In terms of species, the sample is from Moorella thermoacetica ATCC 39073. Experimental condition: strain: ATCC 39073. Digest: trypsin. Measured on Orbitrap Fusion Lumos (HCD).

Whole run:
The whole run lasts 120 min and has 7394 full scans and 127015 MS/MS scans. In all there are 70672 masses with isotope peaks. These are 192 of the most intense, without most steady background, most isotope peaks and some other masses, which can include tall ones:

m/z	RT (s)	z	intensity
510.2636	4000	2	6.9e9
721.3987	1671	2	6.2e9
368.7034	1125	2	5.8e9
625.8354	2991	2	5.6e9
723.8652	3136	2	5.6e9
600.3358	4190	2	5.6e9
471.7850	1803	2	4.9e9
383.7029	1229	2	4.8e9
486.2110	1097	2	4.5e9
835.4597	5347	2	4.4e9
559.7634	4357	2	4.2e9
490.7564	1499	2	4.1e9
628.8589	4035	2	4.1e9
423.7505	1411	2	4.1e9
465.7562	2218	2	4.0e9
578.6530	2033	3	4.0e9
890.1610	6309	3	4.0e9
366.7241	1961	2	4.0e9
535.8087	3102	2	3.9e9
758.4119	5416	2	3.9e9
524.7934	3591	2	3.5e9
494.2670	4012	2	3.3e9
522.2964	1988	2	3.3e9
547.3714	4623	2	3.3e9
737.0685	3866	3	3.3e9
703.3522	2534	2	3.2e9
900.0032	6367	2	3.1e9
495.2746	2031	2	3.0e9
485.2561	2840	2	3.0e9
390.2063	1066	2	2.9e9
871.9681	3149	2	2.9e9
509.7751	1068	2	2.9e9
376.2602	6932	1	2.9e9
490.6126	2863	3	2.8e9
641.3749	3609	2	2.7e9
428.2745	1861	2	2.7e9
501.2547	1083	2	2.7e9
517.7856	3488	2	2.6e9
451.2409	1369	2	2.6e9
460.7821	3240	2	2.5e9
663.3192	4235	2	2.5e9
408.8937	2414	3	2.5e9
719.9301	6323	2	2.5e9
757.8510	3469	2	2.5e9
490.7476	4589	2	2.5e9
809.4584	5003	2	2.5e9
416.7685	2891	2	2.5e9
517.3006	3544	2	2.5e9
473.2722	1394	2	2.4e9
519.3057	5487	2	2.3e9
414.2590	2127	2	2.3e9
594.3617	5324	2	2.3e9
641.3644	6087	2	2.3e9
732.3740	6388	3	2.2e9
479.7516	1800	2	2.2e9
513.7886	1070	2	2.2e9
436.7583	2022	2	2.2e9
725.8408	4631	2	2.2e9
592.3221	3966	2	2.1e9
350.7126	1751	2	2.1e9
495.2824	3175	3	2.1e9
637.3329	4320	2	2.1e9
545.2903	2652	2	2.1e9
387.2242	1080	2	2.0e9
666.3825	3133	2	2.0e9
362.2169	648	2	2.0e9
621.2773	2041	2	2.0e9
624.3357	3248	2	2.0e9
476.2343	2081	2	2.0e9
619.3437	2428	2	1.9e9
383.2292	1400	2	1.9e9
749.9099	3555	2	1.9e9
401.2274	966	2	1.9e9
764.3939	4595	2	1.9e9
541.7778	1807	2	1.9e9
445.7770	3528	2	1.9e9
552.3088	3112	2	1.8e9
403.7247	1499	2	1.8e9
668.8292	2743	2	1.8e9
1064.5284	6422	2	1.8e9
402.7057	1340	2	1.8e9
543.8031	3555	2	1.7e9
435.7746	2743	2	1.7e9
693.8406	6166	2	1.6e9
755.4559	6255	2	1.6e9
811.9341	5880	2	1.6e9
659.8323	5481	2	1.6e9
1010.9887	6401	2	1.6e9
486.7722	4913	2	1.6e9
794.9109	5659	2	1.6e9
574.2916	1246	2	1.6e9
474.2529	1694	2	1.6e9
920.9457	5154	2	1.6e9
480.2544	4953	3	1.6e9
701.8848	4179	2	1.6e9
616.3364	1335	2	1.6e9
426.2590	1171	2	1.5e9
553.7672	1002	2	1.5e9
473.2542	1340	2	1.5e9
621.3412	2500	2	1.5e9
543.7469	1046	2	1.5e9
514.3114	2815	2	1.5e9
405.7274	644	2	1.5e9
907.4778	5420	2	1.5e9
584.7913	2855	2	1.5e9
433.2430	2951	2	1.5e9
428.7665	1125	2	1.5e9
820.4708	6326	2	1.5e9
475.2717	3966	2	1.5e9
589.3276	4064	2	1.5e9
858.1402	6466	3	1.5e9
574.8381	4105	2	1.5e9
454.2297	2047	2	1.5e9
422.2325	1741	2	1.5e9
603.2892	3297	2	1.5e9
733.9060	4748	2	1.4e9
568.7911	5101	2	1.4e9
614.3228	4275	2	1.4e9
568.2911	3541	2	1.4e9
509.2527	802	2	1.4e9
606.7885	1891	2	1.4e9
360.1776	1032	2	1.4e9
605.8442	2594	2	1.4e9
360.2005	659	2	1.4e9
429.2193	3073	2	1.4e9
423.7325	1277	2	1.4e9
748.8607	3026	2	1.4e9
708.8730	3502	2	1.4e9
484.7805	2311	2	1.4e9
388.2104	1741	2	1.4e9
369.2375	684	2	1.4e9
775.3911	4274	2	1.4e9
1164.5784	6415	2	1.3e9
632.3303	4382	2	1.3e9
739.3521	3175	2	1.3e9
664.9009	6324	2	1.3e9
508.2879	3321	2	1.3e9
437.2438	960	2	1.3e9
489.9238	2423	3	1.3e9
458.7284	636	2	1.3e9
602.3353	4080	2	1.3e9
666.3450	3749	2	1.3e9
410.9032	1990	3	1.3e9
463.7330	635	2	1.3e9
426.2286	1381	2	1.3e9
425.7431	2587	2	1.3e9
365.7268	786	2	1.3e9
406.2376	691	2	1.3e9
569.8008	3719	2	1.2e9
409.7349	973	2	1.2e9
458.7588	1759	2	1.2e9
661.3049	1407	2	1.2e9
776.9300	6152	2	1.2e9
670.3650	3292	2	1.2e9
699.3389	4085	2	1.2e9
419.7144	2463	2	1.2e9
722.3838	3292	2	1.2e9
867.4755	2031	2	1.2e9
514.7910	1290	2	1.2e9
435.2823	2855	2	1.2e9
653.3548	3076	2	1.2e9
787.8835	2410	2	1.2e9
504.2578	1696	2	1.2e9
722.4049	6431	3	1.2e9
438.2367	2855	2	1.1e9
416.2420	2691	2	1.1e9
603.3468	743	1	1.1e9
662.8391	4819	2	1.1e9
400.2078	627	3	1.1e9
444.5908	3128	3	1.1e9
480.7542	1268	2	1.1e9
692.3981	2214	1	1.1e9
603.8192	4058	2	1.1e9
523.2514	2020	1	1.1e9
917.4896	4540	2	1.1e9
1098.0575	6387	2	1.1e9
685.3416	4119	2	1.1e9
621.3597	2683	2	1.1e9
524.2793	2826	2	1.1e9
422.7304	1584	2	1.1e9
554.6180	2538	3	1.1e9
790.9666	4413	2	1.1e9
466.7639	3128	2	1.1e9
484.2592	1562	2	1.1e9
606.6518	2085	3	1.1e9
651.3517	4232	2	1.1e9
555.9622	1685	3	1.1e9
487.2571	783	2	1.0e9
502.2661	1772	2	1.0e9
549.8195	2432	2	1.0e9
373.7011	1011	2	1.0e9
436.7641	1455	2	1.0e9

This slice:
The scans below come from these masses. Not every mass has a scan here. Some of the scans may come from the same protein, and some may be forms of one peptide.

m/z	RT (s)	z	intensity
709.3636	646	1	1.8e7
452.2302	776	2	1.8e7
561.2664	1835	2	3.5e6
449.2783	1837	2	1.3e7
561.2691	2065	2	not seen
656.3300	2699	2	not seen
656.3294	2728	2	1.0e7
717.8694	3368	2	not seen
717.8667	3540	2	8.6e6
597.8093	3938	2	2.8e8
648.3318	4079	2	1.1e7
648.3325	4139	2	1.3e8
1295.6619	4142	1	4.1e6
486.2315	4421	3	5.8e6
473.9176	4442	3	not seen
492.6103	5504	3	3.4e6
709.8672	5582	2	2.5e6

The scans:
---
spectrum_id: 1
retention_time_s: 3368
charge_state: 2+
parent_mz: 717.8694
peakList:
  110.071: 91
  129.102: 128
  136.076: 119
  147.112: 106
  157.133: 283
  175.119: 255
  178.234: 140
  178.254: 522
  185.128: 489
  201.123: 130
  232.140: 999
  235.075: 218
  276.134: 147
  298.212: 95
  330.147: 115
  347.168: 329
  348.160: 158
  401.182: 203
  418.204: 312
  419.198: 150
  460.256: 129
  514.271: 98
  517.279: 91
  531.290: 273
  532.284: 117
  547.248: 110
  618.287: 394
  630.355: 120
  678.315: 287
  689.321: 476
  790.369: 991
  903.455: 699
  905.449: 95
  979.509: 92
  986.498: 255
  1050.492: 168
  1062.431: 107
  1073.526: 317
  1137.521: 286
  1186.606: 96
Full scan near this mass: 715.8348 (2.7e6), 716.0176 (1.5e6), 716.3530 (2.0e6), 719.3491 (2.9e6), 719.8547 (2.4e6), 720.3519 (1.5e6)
Hits:
#1 IALSM[+15.9949]ITAAEADGR (99%)
Protein: Cysteine synthase (Moth_1706, Q2RHT1)
Fragment annotation:
175.119: y1
232.140: y2
347.168: y3
418.204: y4
547.248: y5
618.287: y6
689.321: y7
790.369: y8
903.455: y9
1050.492: y10
1137.521: y11
185.128: b2
298.212: b3
532.284: b5
401.182: y4-NH3
1073.526: y11-CH4SO
1186.606: y12-CH4SO
514.271: b5-H2O
157.133: a2
201.123: internal LS
235.075: internal SM[+15.9949]
330.147: internal LSM[+15.9949]-H2O
348.160: internal LSM[+15.9949]
419.198: internal ALSM[+15.9949]

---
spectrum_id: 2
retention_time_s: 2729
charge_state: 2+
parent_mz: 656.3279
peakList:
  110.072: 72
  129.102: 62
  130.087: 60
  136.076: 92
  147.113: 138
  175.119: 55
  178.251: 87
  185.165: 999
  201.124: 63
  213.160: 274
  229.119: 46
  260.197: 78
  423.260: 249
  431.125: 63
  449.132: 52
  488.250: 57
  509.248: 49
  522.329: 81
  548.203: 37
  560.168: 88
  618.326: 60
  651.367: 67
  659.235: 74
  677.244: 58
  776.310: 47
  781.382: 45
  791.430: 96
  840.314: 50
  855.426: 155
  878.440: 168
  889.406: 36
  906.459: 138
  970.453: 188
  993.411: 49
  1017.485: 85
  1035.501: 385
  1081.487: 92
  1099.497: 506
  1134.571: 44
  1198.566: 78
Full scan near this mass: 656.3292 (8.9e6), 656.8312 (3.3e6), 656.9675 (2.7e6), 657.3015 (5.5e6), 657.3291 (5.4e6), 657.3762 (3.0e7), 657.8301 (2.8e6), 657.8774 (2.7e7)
Hits:
#1 LVEDGM[+15.9949]EVYLK (99%)
Protein: Cysteine synthase (Moth_1706, Q2RHT1)
Fragment annotation:
147.113: y1
260.197: y2
423.260: y3
522.329: y4
651.367: y5
855.426: y7
970.453: y8
1099.497: y9
1198.566: y10
213.160: b2
889.406: b8
129.102: y1-H2O
130.087: y1-NH3
781.382: y6-NH3
791.430: y7-CH4SO
906.459: y8-CH4SO
1035.501: y9-CH4SO
1081.487: y9-H2O
1134.571: y10-CH4SO
185.165: a2
201.124: internal VE-CO
229.119: internal VE
449.132: internal EDGM[+15.9949]
136.076: immonium Y

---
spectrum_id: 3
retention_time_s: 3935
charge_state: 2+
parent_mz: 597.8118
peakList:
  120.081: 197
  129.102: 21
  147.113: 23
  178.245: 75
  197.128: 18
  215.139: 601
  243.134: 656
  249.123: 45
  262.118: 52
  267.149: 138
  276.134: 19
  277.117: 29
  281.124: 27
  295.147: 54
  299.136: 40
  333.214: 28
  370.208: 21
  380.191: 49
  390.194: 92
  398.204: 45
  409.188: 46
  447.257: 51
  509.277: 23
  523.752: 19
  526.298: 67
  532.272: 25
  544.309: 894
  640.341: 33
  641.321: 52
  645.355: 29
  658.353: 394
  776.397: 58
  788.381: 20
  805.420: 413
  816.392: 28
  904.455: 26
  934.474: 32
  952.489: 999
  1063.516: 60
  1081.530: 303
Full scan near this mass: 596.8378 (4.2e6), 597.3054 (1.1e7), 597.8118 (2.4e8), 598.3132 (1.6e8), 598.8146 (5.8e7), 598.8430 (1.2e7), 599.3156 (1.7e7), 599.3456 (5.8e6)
Hits:
#1 IEFFNPGGSVK (99%)
Protein: Cysteine synthase (Moth_1706, Q2RHT1)
Fragment annotation:
147.113: y1
333.214: y3
447.257: y5
544.309: y6
658.353: y7
805.420: y8
952.489: y9
1081.530: y10
243.134: b2
129.102: y1-H2O
526.298: y6-H2O
640.341: y7-H2O
641.321: y7-NH3
934.474: y9-H2O
1063.516: y10-H2O
215.139: a2
249.123: internal EF-CO
262.118: internal FN
267.149: internal FF-CO
277.117: internal EF
295.147: internal FF
299.136: internal PGGS
398.204: internal PGGSV
409.188: internal FFN
120.081: immonium F
Probable co-eluting peptide: AAFQMIEEVR (2+, m/z 597.30): y4 532.272, y5 645.355, y6 776.397, y7 904.455

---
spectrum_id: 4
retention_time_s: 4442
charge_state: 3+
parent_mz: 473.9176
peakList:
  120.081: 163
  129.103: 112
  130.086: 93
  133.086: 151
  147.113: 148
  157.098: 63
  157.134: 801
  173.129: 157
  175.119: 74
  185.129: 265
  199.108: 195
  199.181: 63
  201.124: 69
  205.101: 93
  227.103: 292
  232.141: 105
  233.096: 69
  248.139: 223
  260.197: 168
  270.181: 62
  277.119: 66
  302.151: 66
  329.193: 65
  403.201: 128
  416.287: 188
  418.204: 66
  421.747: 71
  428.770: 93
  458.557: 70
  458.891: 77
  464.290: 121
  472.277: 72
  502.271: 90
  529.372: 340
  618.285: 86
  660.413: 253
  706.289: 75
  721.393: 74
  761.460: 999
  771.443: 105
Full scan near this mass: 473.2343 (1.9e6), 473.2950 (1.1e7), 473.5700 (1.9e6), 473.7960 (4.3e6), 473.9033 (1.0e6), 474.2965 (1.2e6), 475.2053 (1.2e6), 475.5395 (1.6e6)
Hits:
#1 IALSMITAAEADGR selected as M+1 (75%)
#2 something else (25%)
Protein: Cysteine synthase (Moth_1706, Q2RHT1), if the peptide is right
Fragment annotation:
175.119: y1
232.141: y2
418.204: y4
618.285: y6
185.129: b2
157.134: a2
403.201: internal ALSM

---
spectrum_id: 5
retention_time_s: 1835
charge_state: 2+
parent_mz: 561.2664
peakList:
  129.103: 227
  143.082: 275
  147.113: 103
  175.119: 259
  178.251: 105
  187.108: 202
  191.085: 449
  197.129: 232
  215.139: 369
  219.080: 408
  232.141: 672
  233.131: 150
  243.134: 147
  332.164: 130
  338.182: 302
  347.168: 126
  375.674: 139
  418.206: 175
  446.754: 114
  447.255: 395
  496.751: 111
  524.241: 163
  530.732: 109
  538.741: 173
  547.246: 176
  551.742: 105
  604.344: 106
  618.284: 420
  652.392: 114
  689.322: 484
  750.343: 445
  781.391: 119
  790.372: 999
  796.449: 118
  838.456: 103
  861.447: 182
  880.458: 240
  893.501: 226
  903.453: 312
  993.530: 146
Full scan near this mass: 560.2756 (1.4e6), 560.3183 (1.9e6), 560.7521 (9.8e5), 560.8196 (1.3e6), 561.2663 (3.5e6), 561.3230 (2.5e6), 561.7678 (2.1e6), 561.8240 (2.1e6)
Relative to scan 1, this peptide measures about 313.21 Da lighter. Recurring here: that scan's y2, y3, y4, y5, y6, y7, y8 and y9. Shifted by that mass: scan 1's b5 to 219.080 (b2 here).
Hits:
#1 SMITAAEADGR (99%)
Protein: Cysteine synthase (Moth_1706, Q2RHT1)
Fragment annotation:
175.119: y1
232.141: y2
347.168: y3
418.206: y4
547.246: y5
618.284: y6
689.322: y7
790.372: y8
903.453: y9
219.080: b2
332.164: b3
191.085: a2
143.082: internal AA
197.129: internal IT-H2O
215.139: internal IT

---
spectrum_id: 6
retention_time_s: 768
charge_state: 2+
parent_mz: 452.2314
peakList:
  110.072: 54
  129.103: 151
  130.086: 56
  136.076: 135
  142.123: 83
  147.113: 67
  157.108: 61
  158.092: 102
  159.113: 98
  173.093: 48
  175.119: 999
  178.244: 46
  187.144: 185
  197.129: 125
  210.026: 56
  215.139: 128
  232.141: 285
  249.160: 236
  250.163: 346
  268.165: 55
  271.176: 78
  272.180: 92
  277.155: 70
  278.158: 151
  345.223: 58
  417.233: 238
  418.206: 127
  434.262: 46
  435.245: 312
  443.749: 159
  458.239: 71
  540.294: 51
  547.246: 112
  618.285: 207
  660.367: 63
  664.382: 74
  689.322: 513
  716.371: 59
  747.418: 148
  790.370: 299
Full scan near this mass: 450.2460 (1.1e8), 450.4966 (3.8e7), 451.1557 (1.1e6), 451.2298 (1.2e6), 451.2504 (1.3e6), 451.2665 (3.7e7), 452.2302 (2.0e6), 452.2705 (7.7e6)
Against scan 5, the neutral mass is about 218.07 Da lighter. Recurring here: that scan's y1, y2, y4, y5, y6, y7 and y8.
Hits:
#1 ITAAEADGR (99%)
Protein: Cysteine synthase (Moth_1706, Q2RHT1)
Fragment annotation:
175.119: y1
232.141: y2
418.206: y4
547.246: y5
618.285: y6
689.322: y7
790.370: y8
215.139: b2
157.108: y1-H2O
158.092: y1-NH3
197.129: b2-H2O
268.165: b3-H2O
187.144: a2
173.093: internal TA

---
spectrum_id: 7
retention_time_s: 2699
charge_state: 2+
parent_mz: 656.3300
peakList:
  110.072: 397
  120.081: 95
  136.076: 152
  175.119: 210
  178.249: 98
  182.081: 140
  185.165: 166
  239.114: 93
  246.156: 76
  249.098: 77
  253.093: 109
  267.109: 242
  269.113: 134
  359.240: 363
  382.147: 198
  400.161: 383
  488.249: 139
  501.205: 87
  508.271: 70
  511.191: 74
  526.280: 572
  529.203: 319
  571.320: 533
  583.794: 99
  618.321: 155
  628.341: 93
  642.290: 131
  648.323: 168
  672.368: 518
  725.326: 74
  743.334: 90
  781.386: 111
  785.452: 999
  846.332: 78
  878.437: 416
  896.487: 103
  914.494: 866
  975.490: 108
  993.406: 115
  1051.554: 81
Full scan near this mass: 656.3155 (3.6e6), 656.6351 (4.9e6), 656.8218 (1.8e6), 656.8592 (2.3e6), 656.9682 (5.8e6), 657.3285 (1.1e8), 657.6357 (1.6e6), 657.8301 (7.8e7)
Hits:
#1 LVEDGM[+15.9949]EVYLK (60%)
#2 something else (40%)
Protein: Cysteine synthase (Moth_1706, Q2RHT1), if the peptide is right
Fragment annotation:
781.386: y6-NH3
185.165: a2
136.076: immonium Y

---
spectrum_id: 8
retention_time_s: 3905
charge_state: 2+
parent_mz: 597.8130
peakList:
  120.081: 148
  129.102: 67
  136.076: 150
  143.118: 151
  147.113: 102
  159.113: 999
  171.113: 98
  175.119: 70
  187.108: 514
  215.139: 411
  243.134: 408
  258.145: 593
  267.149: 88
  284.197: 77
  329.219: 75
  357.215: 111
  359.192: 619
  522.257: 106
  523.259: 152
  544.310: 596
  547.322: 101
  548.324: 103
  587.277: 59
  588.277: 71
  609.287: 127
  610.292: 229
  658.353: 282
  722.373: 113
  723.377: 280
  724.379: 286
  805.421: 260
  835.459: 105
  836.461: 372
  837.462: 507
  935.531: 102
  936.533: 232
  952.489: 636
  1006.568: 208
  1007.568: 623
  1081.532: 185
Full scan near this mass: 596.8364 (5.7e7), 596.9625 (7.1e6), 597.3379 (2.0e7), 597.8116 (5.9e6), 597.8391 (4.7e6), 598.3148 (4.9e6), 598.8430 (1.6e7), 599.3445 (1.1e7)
Same precursor as scan 3. Shared peaks include scan 3's b2, y1, y6, y7, y8, y9 and y10.
Hits:
#1 IEFFNPGGSVK (99%)
Protein: Cysteine synthase (Moth_1706, Q2RHT1)
Fragment annotation:
147.113: y1
544.310: y6
658.353: y7
805.421: y8
952.489: y9
1081.532: y10
243.134: b2
129.102: y1-H2O
215.139: a2
120.081: immonium F
Probable co-eluting peptide: SVAVLLSYPDK (2+, m/z 596.34): b2 187.108, b3 258.145, b4 357.215, y3 359.192, y4 522.257, y5 609.287, y6 722.373, y7 835.459

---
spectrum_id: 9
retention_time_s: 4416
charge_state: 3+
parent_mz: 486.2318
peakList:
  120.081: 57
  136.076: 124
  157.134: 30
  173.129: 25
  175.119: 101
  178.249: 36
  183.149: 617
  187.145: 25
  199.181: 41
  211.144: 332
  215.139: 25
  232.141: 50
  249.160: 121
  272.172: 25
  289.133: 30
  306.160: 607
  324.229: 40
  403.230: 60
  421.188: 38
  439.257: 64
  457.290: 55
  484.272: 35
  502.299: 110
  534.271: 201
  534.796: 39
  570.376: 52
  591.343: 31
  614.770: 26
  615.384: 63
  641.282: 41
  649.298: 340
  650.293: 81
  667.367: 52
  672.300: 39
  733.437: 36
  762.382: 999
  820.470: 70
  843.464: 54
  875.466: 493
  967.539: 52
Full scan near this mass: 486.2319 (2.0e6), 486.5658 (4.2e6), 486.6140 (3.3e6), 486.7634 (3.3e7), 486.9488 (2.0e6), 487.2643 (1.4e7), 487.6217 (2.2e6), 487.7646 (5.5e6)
Hits: no confident match

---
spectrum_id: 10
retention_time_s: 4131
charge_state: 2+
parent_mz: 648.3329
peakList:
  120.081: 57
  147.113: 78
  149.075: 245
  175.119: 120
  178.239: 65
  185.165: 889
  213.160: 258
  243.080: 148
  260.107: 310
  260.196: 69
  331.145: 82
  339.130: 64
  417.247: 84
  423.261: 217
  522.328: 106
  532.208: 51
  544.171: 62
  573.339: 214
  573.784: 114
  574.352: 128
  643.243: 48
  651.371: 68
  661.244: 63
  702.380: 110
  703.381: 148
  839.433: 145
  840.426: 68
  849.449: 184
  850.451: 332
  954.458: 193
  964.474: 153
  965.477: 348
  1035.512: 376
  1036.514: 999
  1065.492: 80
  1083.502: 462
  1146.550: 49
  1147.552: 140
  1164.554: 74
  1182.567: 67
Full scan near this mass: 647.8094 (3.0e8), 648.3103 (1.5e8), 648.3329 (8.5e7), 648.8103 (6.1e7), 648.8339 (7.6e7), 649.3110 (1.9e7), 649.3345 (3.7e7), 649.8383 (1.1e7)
Compared with scan 2, the neutral mass is about 15.99 Da lighter. Recurring here: that scan's b2, y1, y2, y3, y4 and y5. Moved by the same mass: scan 2's y7 to 839.433, y8 to 954.458, y9 to 1083.502, y10 to 1182.567.
Hits:
#1 LVEDGMEVYLK (99%)
Protein: Cysteine synthase (Moth_1706, Q2RHT1)
Fragment annotation:
147.113: y1
260.196: y2
423.261: y3
522.328: y4
651.371: y5
839.433: y7
954.458: y8
1083.502: y9
1182.567: y10
213.160: b2
1065.492: y9-H2O
1164.554: y10-H2O
185.165: a2
Probable co-eluting peptide: MQADFEGVLER (2+, m/z 647.81): y1 175.119, b2 260.107, b3 331.145, y3 417.247, y5 573.339, y6 702.380, y7 849.449, y8 964.474, y9 1035.512

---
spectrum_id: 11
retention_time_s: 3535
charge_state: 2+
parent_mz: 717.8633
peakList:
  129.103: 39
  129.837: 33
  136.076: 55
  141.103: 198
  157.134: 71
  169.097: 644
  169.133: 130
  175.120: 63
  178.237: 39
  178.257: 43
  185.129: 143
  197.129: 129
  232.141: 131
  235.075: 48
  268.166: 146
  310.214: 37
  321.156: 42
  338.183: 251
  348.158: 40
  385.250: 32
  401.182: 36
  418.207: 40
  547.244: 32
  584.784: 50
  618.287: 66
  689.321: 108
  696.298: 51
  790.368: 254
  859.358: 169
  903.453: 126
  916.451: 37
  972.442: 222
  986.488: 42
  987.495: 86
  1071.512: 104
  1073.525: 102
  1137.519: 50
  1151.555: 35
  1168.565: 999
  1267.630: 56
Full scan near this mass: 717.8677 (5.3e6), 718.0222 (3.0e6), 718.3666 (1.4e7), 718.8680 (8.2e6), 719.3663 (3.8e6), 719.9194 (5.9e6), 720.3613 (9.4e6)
Same precursor as scan 1, but 3 min later. The peaks in common include scan 1's y2, y4, y5, y6, y7, y8, y9 and y11.
Hits:
#1 IALSM[+15.9949]ITAAEADGR (90%)
Protein: Cysteine synthase (Moth_1706, Q2RHT1)
Fragment annotation:
175.120: y1
232.141: y2
418.207: y4
547.244: y5
618.287: y6
689.321: y7
790.368: y8
903.453: y9
1137.519: y11
185.129: b2
385.250: b4
401.182: y4-NH3
986.488: y10-CH4SO
1073.525: y11-CH4SO
157.134: a2
348.158: internal LSM[+15.9949]

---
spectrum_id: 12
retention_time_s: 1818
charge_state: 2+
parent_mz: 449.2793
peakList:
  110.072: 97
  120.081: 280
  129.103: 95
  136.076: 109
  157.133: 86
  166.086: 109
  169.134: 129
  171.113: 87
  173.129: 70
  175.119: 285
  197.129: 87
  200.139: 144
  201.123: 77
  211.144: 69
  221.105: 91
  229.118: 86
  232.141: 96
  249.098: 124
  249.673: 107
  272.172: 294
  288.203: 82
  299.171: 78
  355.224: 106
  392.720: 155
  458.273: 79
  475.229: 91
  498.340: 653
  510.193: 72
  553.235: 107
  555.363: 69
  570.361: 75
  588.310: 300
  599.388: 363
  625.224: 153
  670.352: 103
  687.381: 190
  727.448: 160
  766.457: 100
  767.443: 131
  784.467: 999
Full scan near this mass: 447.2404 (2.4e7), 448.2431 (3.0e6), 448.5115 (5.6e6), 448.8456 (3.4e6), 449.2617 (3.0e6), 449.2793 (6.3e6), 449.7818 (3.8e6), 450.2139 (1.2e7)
Hits:
#1 IGQTPILR (99%)
Protein: Cysteine synthase (Moth_1706, Q2RHT1)
Fragment annotation:
175.119: y1
288.203: y2
498.340: y4
249.673: y4++
599.388: y5
727.448: y6
784.467: y7
171.113: b2
299.171: b3
355.224: y6-H2O++
766.457: y7-H2O
767.443: y7-NH3
211.144: internal PI

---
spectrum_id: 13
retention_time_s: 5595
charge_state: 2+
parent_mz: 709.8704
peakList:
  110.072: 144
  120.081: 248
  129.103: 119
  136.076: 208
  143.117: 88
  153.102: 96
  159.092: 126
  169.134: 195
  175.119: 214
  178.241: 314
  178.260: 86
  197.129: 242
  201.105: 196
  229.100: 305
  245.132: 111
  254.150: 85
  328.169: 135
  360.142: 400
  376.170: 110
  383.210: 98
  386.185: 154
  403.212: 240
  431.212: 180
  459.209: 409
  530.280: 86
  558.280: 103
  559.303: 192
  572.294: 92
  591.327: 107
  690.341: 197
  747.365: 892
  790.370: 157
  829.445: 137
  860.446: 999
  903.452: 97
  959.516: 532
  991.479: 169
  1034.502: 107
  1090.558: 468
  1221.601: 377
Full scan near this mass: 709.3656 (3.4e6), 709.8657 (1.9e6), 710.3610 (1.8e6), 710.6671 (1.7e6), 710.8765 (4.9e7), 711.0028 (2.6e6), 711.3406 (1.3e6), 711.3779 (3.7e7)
Hits:
#1 VPMMVLGMGVPMR selected as M+1 (90%)
Protein: Probable membrane transporter protein (Moth_0371, Q2RLI4)
Fragment annotation:
175.119: y1
403.212: y3
559.303: y5
690.341: y6
747.365: y7
860.446: y8
959.516: y9
1090.558: y10
1221.601: y11
197.129: b2
328.169: b3
459.209: b4
558.280: b5
386.185: y3-NH3
169.134: a2
431.212: a4
530.280: a5
201.105: internal PM-CO
229.100: internal PM
254.150: internal GVP
360.142: internal PMM
572.294: internal PMMVL

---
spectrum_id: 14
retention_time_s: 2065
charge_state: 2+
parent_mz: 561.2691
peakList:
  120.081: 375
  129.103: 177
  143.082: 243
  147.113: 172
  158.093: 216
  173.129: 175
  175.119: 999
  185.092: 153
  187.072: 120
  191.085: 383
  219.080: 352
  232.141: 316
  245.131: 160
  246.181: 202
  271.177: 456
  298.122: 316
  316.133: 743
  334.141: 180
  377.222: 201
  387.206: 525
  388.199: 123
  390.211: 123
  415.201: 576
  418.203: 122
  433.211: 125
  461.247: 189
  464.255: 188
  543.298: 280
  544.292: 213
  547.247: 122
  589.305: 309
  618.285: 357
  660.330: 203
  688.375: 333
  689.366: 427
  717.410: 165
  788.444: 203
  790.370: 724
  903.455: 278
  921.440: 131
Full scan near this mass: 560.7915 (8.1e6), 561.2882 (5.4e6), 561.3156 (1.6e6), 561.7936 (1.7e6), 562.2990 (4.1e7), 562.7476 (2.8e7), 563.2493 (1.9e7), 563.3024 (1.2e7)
Same precursor as scan 5, but 4 min later. The peaks in common include that scan's b2, y1, y2, y4, y5, y6, y8 and y9.
Hits:
#1 SMITAAEADGR (99%)
Protein: Cysteine synthase (Moth_1706, Q2RHT1)
Fragment annotation:
175.119: y1
232.141: y2
418.203: y4
547.247: y5
618.285: y6
790.370: y8
903.455: y9
219.080: b2
433.211: b4
158.093: y1-NH3
415.201: b4-H2O
191.085: a2

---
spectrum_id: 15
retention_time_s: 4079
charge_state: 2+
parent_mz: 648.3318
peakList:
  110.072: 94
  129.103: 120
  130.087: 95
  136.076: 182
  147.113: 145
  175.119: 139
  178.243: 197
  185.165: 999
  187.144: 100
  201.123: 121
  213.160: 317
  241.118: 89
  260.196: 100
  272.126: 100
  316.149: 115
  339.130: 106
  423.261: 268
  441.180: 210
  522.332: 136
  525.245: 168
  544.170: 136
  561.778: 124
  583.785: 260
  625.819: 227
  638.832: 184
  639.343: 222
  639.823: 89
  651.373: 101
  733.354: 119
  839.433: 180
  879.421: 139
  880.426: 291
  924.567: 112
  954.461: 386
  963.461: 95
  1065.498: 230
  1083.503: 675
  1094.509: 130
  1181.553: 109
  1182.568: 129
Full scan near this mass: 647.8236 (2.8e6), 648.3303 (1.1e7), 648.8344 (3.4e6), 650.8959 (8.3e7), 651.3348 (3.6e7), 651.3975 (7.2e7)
The same precursor as scan 10. Shared peaks include that scan's y2, y3, y4, y5, y7, y8, y9 and y10.
Hits:
#1 LVEDGMEVYLK (99%)
Protein: Cysteine synthase (Moth_1706, Q2RHT1)
Fragment annotation:
147.113: y1
260.196: y2
423.261: y3
522.332: y4
651.373: y5
839.433: y7
954.461: y8
1083.503: y9
1182.568: y10
213.160: b2
129.103: y1-H2O
130.087: y1-NH3
1065.498: y9-H2O
185.165: a2
639.823: precursor-NH3++
136.076: immonium Y

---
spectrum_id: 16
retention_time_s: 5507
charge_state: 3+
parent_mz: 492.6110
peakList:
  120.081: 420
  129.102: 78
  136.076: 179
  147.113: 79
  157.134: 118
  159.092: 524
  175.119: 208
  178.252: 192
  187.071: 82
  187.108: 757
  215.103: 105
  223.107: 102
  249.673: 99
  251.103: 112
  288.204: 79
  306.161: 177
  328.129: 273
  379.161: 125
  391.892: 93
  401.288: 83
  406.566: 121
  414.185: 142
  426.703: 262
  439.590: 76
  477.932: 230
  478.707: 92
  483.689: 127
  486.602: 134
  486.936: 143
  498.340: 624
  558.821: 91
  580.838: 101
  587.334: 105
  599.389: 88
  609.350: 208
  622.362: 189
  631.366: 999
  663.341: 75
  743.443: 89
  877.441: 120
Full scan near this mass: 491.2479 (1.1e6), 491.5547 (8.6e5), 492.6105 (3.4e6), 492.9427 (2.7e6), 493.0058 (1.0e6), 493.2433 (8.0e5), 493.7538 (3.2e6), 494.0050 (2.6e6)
Hits: none found

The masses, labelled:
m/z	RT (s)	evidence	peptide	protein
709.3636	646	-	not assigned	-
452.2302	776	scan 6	ITAAEADGR	Cysteine synthase (Q2RHT1)
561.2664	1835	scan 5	SMITAAEADGR	Cysteine synthase (Q2RHT1)
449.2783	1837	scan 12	IGQTPILR	Cysteine synthase (Q2RHT1)
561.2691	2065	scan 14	SMITAAEADGR	Cysteine synthase (Q2RHT1)
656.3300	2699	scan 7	LVEDGM[+15.9949]EVYLK (uncertain)	Cysteine synthase (Q2RHT1), if the peptide is right
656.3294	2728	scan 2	LVEDGM[+15.9949]EVYLK	Cysteine synthase (Q2RHT1)
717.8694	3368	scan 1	IALSM[+15.9949]ITAAEADGR	Cysteine synthase (Q2RHT1)
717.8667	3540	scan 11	IALSM[+15.9949]ITAAEADGR	Cysteine synthase (Q2RHT1)
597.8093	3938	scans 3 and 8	IEFFNPGGSVK	Cysteine synthase (Q2RHT1)
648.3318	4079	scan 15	LVEDGMEVYLK	Cysteine synthase (Q2RHT1)
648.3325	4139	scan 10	LVEDGMEVYLK	Cysteine synthase (Q2RHT1)
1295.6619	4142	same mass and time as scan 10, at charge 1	LVEDGMEVYLK	Cysteine synthase (Q2RHT1)
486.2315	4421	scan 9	not assigned	-
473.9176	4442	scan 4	IALSMITAAEADGR selected as M+1 (uncertain)	Cysteine synthase (Q2RHT1), if the peptide is right
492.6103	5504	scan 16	not assigned	-
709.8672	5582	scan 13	VPMMVLGMGVPMR selected as M+1	Probable membrane transporter protein (Q2RLI4)

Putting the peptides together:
- Scans 1, 2, 3, 5, 6, 8, 10, 11, 12, 14 and 15: 6 peptides of Cysteine synthase (Moth_1706, Q2RHT1). These scans cover residues 11-18, 22-43 and 46-59 of its 306 residues. Scans 4 and 7 may belong here too.